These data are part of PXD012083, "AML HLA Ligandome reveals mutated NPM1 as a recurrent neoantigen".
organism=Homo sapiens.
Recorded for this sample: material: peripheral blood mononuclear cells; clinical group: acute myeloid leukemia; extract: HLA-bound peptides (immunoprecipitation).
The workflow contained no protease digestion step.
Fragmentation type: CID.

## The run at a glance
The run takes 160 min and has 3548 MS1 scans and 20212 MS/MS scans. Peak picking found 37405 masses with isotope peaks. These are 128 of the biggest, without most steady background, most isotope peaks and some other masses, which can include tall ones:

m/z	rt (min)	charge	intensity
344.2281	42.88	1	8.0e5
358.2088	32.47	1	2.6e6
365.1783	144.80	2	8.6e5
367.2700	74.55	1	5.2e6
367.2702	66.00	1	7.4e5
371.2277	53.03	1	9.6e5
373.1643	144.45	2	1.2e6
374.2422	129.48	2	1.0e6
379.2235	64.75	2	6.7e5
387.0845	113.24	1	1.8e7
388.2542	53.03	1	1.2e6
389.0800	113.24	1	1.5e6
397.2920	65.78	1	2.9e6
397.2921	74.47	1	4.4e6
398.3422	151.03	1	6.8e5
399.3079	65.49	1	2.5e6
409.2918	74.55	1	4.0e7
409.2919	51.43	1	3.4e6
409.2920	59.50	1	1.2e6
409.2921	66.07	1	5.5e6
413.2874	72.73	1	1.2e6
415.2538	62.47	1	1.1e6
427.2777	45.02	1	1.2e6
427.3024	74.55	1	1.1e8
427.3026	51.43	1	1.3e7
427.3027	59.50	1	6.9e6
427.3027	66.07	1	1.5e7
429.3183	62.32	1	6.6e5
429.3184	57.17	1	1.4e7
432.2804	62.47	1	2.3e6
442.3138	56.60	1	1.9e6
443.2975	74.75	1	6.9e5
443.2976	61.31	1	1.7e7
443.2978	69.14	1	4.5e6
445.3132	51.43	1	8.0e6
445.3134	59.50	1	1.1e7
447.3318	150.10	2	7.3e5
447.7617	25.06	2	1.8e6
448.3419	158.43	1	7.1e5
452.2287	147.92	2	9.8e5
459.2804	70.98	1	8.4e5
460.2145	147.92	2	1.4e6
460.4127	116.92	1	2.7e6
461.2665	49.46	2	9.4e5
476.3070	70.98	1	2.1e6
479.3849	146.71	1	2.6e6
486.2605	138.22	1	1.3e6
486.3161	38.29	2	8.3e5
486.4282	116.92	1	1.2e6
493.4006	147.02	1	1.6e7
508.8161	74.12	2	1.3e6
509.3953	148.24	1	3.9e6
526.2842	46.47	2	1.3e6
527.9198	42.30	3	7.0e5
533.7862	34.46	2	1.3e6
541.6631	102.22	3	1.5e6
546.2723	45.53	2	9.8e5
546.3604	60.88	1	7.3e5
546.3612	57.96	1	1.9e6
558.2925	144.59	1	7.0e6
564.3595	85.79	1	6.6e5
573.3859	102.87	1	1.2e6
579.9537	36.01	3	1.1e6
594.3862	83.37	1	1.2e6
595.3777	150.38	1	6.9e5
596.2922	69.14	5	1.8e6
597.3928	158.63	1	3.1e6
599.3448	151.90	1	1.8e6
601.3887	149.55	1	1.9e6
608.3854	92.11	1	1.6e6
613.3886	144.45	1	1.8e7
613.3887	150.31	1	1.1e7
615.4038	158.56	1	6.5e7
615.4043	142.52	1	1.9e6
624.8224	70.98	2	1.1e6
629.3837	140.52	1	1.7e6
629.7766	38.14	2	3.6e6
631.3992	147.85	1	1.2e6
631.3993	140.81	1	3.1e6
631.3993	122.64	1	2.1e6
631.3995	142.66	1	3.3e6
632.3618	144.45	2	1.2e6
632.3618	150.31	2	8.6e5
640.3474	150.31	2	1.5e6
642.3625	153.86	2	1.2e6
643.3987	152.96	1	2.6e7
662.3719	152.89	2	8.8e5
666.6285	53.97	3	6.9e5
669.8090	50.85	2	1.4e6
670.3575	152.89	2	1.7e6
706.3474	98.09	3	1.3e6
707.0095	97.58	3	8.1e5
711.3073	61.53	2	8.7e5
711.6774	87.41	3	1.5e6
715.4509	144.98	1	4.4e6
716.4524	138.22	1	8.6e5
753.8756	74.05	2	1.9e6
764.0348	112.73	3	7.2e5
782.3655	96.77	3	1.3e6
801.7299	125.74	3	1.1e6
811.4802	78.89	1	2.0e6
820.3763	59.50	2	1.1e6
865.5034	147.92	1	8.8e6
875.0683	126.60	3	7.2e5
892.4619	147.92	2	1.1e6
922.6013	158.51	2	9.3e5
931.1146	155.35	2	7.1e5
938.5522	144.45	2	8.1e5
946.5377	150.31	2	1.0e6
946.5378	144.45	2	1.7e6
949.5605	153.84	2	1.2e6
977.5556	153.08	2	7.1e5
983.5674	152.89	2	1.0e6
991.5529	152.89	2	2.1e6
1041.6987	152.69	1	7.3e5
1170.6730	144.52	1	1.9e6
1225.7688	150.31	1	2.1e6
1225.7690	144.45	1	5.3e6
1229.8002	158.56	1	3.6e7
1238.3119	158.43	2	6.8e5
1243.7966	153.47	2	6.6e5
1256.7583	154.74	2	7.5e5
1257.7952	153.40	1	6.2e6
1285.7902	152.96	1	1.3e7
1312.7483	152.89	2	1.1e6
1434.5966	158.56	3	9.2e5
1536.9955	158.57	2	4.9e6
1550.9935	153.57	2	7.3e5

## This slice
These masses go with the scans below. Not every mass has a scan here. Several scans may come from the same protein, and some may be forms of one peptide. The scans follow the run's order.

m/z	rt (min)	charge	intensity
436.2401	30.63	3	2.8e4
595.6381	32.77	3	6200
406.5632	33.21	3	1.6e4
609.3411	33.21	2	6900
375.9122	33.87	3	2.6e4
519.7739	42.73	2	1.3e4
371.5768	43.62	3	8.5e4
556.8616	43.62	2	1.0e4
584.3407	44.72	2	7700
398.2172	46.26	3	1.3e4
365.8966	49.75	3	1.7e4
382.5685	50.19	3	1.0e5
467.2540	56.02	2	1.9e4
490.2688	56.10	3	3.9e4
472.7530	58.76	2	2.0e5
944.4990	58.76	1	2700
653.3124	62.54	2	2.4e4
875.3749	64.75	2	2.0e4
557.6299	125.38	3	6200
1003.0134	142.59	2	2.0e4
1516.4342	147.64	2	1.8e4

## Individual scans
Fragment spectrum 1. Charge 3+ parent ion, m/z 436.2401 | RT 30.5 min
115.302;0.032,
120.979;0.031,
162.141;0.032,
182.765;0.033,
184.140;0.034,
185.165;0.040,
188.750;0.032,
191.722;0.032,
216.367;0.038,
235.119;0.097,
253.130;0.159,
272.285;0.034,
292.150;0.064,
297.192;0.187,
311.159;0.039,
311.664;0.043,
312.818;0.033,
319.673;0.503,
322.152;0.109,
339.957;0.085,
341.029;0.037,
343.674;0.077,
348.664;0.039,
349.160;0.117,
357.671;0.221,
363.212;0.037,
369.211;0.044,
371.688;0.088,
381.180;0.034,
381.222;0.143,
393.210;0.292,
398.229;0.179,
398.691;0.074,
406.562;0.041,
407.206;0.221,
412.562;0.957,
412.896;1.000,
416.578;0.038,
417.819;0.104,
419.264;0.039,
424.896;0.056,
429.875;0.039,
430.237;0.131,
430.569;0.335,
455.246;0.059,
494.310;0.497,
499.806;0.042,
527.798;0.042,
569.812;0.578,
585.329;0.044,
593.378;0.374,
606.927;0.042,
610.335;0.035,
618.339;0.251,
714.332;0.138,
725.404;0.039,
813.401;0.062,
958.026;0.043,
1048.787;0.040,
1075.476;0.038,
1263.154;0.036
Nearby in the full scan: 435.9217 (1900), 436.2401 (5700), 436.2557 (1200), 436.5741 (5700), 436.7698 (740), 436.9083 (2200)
ID: APSRNGMVLKPH, near certain, 99%
Protein: Large ribosomal subunit protein eL13 (RPL13, P26373)
Peak identities: y2-H2O (235.119), y2 (253.130), b6(2+) (292.150), y5(2+) (297.192), b7-H2O(2+) (348.664), b7-NH3(2+) (349.160), b7(2+) (357.671), y3-H2O (363.212), y3 (381.222), b8-NH3(2+) (398.691), b8(2+) (407.206), y11(3+) (412.562), y11(3+) isotope (412.896), prec-H2O(3+) (430.237), prec-NH3(3+) (430.569), y4 (494.310), b10(2+) (527.798), y10(2+) (569.812), y5 (593.378), y11(2+) (618.339), b7 (714.332), b8 (813.401)

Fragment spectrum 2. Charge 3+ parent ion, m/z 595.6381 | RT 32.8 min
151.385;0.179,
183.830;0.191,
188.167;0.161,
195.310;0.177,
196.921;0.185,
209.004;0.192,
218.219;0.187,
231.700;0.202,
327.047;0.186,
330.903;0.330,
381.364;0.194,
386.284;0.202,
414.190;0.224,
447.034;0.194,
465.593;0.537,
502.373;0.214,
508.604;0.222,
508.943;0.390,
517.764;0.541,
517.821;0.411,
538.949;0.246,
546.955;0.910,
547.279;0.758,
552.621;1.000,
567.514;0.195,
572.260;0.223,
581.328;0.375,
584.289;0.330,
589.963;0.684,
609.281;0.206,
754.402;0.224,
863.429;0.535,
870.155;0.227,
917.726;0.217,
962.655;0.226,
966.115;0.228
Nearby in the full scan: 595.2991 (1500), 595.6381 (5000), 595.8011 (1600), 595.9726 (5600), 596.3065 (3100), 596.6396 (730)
ID: unassigned

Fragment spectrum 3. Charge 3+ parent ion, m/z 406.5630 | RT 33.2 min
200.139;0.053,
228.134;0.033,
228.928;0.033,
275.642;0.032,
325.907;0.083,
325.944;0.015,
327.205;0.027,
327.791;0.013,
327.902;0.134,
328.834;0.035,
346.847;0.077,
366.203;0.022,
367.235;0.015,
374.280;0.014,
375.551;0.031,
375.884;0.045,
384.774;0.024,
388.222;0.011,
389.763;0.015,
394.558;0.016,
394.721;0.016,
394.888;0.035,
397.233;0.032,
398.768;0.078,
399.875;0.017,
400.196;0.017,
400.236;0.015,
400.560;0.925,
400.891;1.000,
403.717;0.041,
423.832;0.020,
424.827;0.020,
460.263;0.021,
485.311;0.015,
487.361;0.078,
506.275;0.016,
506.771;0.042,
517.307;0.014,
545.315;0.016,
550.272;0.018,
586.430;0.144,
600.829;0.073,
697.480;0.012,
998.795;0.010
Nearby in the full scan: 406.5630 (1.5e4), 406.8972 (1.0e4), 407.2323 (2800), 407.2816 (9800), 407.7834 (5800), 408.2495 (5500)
ID: QGIIGAKHSHLG, very likely, 90%
Protein: Stomatin (STOM, P27105)
Peak identities: int AK (200.139), y5(2+) (275.642), y7-H2O(2+) (366.203), b8-NH3(2+) (394.721), prec-H2O(3+) (400.560), prec-NH3(3+) (400.891), y8(2+) (403.717), y9(2+) (460.263), b10-H2O(2+) (506.275), b10-NH3(2+) (506.771), y11(2+) (545.315), y5 (550.272)

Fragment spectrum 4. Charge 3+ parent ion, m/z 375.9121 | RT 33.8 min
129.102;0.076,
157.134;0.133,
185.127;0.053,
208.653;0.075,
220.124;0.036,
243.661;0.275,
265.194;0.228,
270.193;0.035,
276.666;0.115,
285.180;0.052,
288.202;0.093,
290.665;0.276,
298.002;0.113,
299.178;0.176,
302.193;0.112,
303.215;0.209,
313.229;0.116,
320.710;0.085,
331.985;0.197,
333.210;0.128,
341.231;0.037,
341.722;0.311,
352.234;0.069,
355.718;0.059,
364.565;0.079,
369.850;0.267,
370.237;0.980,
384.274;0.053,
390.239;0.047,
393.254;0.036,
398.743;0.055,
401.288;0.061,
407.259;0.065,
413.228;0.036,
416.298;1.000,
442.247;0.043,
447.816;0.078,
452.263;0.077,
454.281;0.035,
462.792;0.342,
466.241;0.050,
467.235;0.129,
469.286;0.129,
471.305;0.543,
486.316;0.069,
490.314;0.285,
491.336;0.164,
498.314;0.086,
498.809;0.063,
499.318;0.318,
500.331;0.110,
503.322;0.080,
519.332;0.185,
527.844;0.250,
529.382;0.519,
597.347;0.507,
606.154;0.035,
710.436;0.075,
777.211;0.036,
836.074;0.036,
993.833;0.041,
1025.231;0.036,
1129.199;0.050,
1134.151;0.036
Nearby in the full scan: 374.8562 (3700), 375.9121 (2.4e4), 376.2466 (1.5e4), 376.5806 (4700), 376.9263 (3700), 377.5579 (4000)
ID: ALRAGQIIRK, near certain, 99%
Protein: Inositol monophosphatase 2 (IMPA2, O14732)
Peak identities: y1-H2O (129.102), a2 (157.134), b2 (185.127), y3(2+) (208.653), y4(2+) (265.194), int LR (270.193), b6-NH3(2+) (290.665), b6(2+) (299.178), y2 (303.215), a3 (313.229), y5-NH3(2+) (320.710), b3 (341.231), y9(3+) (352.234), b7(2+) (355.718), prec-NH3(3+) (370.237), y7(2+) (393.254), int RAGQ (413.228), y3 (416.298), b5-NH3 (452.263), y8-NH3(2+) (462.792), b5 (469.286), y8(2+) (471.305), b9(2+) (490.314), y9-NH3(2+) (519.332), y9(2+) (527.844), y4 (529.382), b6 (597.347), b7 (710.436)

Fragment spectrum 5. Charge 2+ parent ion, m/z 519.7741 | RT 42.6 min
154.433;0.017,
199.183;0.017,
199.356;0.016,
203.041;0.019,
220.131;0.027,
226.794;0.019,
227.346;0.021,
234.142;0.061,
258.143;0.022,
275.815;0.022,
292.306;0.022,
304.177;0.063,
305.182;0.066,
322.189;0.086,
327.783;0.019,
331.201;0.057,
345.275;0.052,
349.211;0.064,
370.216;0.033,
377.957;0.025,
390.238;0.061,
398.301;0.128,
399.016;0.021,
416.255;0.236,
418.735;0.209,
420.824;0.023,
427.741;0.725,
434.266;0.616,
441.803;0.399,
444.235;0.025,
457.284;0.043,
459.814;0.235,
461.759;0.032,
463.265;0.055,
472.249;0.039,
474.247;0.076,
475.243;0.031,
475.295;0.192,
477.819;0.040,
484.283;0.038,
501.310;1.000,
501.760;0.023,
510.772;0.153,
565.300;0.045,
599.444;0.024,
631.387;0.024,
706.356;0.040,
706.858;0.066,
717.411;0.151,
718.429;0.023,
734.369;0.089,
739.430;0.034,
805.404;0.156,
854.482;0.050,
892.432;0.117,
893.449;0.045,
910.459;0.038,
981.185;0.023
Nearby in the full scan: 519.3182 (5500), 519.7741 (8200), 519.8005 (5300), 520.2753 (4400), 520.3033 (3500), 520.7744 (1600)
ID: RVSMPYASK, very likely, 90%
Protein: von Willebrand factor (VWF, P04275)
Peak identities: y2 (234.142), y3 (305.182), b4 (474.247), prec-H2O(2+) (510.772), y5 (565.300), b6 (734.369), b7 (805.404), b8 (892.432)

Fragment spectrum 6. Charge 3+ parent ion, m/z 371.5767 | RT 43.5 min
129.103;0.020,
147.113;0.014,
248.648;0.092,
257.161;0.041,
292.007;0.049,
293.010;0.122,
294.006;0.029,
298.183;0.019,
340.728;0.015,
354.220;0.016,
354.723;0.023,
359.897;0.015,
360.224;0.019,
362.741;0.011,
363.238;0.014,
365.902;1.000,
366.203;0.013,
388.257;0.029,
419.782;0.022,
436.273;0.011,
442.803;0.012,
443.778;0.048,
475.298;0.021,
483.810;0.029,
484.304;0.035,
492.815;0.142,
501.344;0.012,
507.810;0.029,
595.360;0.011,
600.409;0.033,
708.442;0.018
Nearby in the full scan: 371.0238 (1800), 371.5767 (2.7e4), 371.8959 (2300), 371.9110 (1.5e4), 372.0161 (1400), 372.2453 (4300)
ID: KIRDVLIQK, very likely, 95%
Protein: Protein IMPACT (IMPACT, Q9P2X3)
Peak identities: y1-H2O (129.103), y1 (147.113), b4-NH3(2+) (248.648), b4(2+) (257.161), b5-NH3(2+) (298.183), b6-NH3(2+) (354.723), b6(2+) (363.238), prec-NH3(3+) (365.902), y3 (388.257), b7(2+) (419.782), y7(2+) (436.273), b8-NH3(2+) (475.298), b8(2+) (483.810), y8(2+) (492.815), y4 (501.344), b5-NH3 (595.360), y5 (600.409), b6-NH3 (708.442)

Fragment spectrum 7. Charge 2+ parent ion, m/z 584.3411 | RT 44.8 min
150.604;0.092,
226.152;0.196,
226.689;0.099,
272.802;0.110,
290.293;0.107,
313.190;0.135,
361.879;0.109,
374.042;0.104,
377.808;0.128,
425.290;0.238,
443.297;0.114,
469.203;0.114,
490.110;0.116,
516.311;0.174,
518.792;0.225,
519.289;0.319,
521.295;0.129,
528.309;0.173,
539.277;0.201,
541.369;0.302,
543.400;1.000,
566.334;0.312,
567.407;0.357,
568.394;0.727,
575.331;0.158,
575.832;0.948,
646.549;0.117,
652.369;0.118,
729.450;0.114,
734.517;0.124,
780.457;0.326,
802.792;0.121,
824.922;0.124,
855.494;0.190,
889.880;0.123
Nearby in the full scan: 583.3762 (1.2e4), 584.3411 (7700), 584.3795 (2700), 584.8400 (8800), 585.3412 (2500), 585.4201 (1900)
ID: KPSPELKQQL, near certain, 98%
Protein: Talin-1 (TLN1, Q9Y490)
Peak identities: b2 (226.152), b3 (313.190), y4 (516.311), b9(2+) (518.792), b5 (539.277), prec-H2O(2+) (575.331), prec-NH3(2+) (575.832), b6 (652.369), b7 (780.457), y7 (855.494)

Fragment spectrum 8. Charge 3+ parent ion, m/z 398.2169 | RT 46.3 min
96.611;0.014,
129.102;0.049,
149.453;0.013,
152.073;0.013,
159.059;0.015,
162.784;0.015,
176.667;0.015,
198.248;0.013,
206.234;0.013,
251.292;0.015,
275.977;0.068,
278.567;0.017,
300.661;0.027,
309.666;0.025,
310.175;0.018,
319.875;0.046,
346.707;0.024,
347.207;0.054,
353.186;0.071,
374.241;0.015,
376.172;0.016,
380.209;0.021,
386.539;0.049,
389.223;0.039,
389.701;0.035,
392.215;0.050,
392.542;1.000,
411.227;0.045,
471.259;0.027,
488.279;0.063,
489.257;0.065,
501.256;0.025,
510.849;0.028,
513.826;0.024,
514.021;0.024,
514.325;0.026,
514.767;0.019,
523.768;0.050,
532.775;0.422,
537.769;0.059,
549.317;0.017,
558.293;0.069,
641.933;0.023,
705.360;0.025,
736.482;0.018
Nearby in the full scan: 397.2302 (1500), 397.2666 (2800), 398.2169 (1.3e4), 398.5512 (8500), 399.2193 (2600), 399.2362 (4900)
ID: KSSGKFFTYK, near certain, 99%
Protein: Mesoderm-specific transcript homolog protein (MEST, Q5EB52)
Peak identities: y1-H2O (129.102), b6-NH3(2+) (309.666), y2 (310.175), y5(2+) (353.186), prec-H2O(3+) (392.215), prec-NH3(3+) (392.542), y3 (411.227), b5-NH3 (471.259), b5 (488.279), y8(2+) (489.257), b9-H2O(2+) (514.767), b9(2+) (523.768), y9(2+) (532.775), y4 (558.293), y5 (705.360)

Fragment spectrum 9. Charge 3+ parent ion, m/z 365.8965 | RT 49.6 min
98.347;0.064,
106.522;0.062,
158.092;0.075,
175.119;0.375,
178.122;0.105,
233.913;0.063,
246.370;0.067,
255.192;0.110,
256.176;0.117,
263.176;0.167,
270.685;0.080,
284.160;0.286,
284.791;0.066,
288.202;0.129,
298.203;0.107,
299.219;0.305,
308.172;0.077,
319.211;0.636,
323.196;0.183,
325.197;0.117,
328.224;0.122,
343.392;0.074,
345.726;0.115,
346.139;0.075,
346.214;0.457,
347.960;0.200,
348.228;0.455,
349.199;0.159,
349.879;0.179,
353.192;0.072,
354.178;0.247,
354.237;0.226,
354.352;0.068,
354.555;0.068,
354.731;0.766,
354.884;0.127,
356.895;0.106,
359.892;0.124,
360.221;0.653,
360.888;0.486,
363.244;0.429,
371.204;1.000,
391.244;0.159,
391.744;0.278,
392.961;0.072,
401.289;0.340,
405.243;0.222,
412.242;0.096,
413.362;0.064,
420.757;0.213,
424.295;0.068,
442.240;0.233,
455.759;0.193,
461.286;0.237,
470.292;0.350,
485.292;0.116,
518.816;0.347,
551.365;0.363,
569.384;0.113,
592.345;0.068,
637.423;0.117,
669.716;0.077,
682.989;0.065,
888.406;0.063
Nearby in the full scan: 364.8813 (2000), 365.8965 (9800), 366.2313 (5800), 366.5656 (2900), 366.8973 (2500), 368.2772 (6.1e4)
ID: RVDAPRLLR, near certain, 99%
Protein: SEC14-like protein 5 (SEC14L5, O43304)
Peak identities: y1-NH3 (158.092), y1 (175.119), b2 (256.176), y4-NH3(2+) (270.685), y2 (288.202), y5-NH3(2+) (319.211), int APR (325.197), b3-H2O (353.192), b3-NH3 (354.178), y6-NH3(2+) (354.731), prec-H2O(3+) (359.892), prec-NH3(3+) (360.221), y6(2+) (363.244), b3 (371.204), y3 (401.289), y7-NH3(2+) (412.242), y7(2+) (420.757), b4 (442.240), b8(2+) (461.286), y8(2+) (470.292), y5-NH3 (637.423)

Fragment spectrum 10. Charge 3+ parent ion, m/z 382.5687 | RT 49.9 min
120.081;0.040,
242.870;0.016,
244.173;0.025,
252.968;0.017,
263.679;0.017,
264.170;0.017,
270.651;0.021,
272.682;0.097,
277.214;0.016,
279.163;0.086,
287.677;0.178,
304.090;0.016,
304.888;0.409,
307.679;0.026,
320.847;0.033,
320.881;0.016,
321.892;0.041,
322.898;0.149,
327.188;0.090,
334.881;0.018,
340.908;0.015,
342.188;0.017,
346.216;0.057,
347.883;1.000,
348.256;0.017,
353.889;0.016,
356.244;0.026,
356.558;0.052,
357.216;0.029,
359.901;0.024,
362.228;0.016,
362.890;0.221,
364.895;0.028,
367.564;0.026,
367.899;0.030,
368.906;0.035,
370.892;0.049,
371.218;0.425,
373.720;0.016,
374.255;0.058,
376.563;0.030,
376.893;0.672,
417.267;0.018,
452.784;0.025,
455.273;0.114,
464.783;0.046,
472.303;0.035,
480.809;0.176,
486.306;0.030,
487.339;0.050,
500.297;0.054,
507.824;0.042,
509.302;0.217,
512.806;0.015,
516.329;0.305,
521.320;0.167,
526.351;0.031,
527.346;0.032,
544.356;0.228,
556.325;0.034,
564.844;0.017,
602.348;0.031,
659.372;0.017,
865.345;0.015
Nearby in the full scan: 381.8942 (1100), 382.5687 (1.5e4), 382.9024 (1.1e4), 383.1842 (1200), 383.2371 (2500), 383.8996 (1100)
ID: NARLFGIRAK, near certain, 99%
Protein: Large ribosomal subunit protein eL13 (RPL13, P26373)
Peak identities: imm F (120.081), y4(2+) (244.173), y5-NH3(2+) (264.170), y5(2+) (272.682), b3 (342.188), y6(2+) (346.216), y3-H2O (356.244), y3 (374.255), prec-H2O(3+) (376.563), prec-NH3(3+) (376.893), b4 (455.273), b8(2+) (464.783), y8-NH3(2+) (472.303), y8(2+) (480.809), y4 (487.339), b9(2+) (500.297), y9(2+) (516.329), y5 (544.356), b5 (602.348), b6 (659.372)

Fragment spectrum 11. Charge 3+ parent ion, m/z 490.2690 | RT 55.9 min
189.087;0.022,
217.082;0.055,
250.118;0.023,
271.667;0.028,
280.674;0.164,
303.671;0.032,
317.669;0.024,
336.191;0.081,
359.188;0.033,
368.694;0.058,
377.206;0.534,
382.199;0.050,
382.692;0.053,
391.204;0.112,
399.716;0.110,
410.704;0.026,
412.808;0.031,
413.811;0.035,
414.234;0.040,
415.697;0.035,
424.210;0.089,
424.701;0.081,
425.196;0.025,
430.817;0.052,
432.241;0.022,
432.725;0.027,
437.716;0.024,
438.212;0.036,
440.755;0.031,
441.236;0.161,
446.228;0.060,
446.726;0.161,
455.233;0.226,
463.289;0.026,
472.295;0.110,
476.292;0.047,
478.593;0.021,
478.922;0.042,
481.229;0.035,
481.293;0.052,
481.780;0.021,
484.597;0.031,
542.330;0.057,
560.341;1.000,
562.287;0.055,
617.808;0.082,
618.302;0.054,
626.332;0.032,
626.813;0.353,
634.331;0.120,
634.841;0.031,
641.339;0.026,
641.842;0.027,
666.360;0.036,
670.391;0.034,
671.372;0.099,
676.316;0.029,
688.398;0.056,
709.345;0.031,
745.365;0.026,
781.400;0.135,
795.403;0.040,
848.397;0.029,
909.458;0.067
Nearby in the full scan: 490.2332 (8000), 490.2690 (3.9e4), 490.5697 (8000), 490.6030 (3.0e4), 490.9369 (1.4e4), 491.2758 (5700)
ID: SIRNYFQPSTKK, very likely, 90%
Protein: Nibrin (NBN, O60934)
Peak identities: int ST (189.087), y5-H2O(2+) (271.667), y5(2+) (280.674), b5(2+) (317.669), y6-NH3(2+) (336.191), b6-H2O(2+) (382.199), b6-NH3(2+) (382.692), b6(2+) (391.204), int PSTK (414.234), b7-H2O(2+) (446.228), b7(2+) (455.233), y4 (463.289), prec-NH3(3+) (484.597), y5-H2O (542.330), y5 (560.341), y10-NH3(2+) (626.332), b5 (634.331), y10(2+) (634.841), y6-H2O (670.391), y6-NH3 (671.372), y6 (688.398), b6 (781.400), b7 (909.458)

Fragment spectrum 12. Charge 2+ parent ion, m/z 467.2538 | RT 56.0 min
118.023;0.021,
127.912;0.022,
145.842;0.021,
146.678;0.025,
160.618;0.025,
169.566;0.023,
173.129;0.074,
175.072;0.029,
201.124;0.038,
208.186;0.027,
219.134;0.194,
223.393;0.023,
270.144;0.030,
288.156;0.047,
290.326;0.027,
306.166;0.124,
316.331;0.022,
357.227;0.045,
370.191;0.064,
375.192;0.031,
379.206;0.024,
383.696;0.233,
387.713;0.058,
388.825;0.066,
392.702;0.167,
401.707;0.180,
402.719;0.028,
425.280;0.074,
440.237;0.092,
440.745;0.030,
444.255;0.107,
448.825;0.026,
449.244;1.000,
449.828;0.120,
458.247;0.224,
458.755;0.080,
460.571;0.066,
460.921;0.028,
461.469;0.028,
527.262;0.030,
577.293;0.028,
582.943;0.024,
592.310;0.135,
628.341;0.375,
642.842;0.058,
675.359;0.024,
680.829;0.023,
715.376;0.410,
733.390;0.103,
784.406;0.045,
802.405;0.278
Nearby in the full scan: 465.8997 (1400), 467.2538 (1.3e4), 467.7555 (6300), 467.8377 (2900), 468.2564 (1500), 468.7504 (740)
ID: VTRSSPSSL, very likely, 90%; VTRSPSSSL, long shot, 5%
Two adjacent residues could be the other way round.
Protein: Ephrin type-B receptor 4 (EPHB4, P54760)
Peak identities under the best match: a2 (173.129), int SS (175.072), b2 (201.124), y2 (219.134), y3-H2O (288.156), y3 (306.166), b3 (357.227), b8-H2O(2+) (392.702), b8(2+) (401.707), b4 (444.255), prec-H2O(2+) (458.247), b6 (628.341), b7 (715.376), y7 (733.390), b8-H2O (784.406), b8 (802.405)

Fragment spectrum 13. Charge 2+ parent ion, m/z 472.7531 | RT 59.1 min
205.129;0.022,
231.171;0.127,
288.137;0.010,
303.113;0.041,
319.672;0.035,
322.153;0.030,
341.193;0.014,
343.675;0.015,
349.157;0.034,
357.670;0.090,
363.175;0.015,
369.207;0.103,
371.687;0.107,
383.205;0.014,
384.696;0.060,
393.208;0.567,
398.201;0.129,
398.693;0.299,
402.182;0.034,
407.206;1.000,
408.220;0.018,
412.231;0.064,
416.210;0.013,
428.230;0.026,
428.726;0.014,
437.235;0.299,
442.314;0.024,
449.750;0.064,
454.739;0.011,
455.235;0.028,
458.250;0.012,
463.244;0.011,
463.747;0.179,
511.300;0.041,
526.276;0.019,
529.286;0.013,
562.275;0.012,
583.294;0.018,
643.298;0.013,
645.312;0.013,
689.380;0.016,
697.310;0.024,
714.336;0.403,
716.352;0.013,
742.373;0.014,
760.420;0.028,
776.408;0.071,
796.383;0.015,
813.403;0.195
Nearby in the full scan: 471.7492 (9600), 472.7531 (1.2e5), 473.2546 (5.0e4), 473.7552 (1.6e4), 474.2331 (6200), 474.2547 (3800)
Relative to scan 1, the neutral mass is about 362.21 Da lighter. Recurring here: that scan's b7, b7(2+), b8 and b8(2+). Shifted by that mass, divided by the ion's charge: scan 1's y5 to 231.171 (y2 here), y11(2+) to 437.235 (y8(2+) here).
ID: APSRNGMVL, near certain, 99%
Protein: Large ribosomal subunit protein eL13 (RPL13, P26373)
Peak identities: y2 (231.171), int GMV (288.137), int NGM (303.113), int PSR (341.193), b7-NH3(2+) (349.157), b7(2+) (357.670), b8-H2O(2+) (398.201), b8-NH3(2+) (398.693), int NGMV (402.182), b8(2+) (407.206), b4 (412.231), y8-H2O(2+) (428.230), y8-NH3(2+) (428.726), y8(2+) (437.235), int PSRN (455.235), prec-H2O(2+) (463.747), b5 (526.276), b6 (583.294), int PSRNGM (643.298), y6 (689.380), b7-NH3 (697.310), b7 (714.336), y7 (776.408), b8-NH3 (796.383), b8 (813.403)

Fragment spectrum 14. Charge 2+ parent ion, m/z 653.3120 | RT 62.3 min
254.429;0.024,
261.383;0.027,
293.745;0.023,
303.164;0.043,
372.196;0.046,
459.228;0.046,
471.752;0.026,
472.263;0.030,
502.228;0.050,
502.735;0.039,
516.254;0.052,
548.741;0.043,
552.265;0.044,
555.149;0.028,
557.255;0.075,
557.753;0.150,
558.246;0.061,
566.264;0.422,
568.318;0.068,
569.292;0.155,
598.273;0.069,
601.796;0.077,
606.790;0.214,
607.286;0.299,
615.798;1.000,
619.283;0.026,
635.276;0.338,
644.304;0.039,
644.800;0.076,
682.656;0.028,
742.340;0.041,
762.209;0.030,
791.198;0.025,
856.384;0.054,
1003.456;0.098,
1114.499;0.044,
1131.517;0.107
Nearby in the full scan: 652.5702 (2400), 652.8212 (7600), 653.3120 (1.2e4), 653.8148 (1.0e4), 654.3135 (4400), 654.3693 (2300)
ID: RSGASGPENFQVG, near certain, 99%
Protein: Talin-1 (TLN1, Q9Y490)
Peak identities: y3 (303.164), b4 (372.196), b5 (459.228), b10(2+) (502.228), b6 (516.254), b11-H2O(2+) (557.255), b11-NH3(2+) (557.753), b11(2+) (566.264), b12-H2O(2+) (606.790), b12-NH3(2+) (607.286), b12(2+) (615.798), prec-H2O(2+) (644.304), prec-NH3(2+) (644.800), b8 (742.340), b9 (856.384), b10 (1003.456), b11-NH3 (1114.499), b11 (1131.517)

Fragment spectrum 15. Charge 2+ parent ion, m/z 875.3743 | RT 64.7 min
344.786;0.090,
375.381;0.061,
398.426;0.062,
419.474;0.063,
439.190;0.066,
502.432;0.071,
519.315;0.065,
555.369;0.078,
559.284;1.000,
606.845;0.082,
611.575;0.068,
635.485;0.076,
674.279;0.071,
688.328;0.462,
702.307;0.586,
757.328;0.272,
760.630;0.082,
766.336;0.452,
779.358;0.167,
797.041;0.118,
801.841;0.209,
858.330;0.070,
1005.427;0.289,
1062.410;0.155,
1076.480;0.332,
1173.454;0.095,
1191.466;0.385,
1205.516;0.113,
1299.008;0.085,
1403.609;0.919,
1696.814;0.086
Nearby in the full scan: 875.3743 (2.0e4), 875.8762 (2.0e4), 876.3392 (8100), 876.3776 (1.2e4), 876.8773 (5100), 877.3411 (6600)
ID: SMQPTEAMGEEPSRAE, near certain, 99%
Protein: Intercellular adhesion molecule 3 (ICAM3, P32942)
Peak identities: y5 (559.284), b6 (674.279), y6 (688.328), y13(2+) (702.307), b14-H2O(2+) (757.328), b14(2+) (766.336), b15(2+) (801.841), y9 (1005.427), b10 (1062.410), y10 (1076.480), b11-H2O (1173.454), b11 (1191.466), y11 (1205.516), y13 (1403.609)

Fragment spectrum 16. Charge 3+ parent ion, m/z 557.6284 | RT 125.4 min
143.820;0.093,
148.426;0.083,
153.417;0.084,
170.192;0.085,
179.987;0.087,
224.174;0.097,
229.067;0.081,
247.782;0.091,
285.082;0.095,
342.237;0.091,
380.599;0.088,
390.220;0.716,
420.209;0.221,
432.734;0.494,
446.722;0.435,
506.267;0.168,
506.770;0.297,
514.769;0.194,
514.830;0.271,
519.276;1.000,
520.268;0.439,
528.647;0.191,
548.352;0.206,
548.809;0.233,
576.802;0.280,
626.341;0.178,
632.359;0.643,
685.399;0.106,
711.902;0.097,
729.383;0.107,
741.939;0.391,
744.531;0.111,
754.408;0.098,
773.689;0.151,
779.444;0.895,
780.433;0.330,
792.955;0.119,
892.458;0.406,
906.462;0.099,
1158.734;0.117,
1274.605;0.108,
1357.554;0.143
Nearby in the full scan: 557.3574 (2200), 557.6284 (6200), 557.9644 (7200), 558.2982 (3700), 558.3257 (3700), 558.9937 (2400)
ID: YSGRDSLIFLVDASK, very likely, 90%
Protein: X-ray repair cross-complementing protein 6 (XRCC6, P12956)
Peak identities: y7(2+) (390.220), y4 (420.209), b8(2+) (446.722), y5 (519.276), b9(2+) (520.268), b10(2+) (576.802), b11(2+) (626.341), y6 (632.359), y14(2+) (754.408), y7 (779.444), b8 (892.458)

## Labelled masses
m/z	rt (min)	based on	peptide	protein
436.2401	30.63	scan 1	APSRNGMVLKPH	RPL13
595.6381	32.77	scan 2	unlabelled	-
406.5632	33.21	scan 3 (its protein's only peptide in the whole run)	QGIIGAKHSHLG	STOM (rests on one peptide)
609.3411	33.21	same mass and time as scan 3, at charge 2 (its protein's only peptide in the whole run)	QGIIGAKHSHLG	STOM (rests on one peptide)
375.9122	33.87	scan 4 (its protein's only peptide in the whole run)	ALRAGQIIRK	IMPA2 (rests on one peptide)
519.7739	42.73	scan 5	RVSMPYASK	VWF
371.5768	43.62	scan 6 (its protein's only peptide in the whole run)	KIRDVLIQK	IMPACT (rests on one peptide)
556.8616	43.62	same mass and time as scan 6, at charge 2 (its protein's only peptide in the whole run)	KIRDVLIQK	IMPACT (rests on one peptide)
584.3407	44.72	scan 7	KPSPELKQQL	TLN1
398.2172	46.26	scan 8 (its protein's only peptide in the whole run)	KSSGKFFTYK	MEST (rests on one peptide)
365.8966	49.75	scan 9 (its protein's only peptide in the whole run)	RVDAPRLLR	SEC14L5 (rests on one peptide)
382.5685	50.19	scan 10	NARLFGIRAK	RPL13
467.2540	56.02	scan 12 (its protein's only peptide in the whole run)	VTRSSPSSL	EPHB4 (rests on one peptide)
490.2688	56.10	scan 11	SIRNYFQPSTKK	NBN
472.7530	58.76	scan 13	APSRNGMVL	RPL13
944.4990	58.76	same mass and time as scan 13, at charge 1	APSRNGMVL	RPL13
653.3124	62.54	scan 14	RSGASGPENFQVG	TLN1
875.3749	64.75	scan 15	SMQPTEAMGEEPSRAE	ICAM3
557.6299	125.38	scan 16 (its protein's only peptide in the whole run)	YSGRDSLIFLVDASK	XRCC6 (rests on one peptide)
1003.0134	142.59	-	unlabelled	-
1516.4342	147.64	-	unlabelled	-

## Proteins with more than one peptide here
- Scans 1, 10 and 13: 3 peptides of Large ribosomal subunit protein eL13 (RPL13, P26373). These scans cover residues 2-13 and 188-197 of its 211 residues.
- Scans 7 and 14: 2 peptides of Talin-1 (TLN1, Q9Y490). These scans cover residues 454-466 and 2260-2269 of its 2541 residues.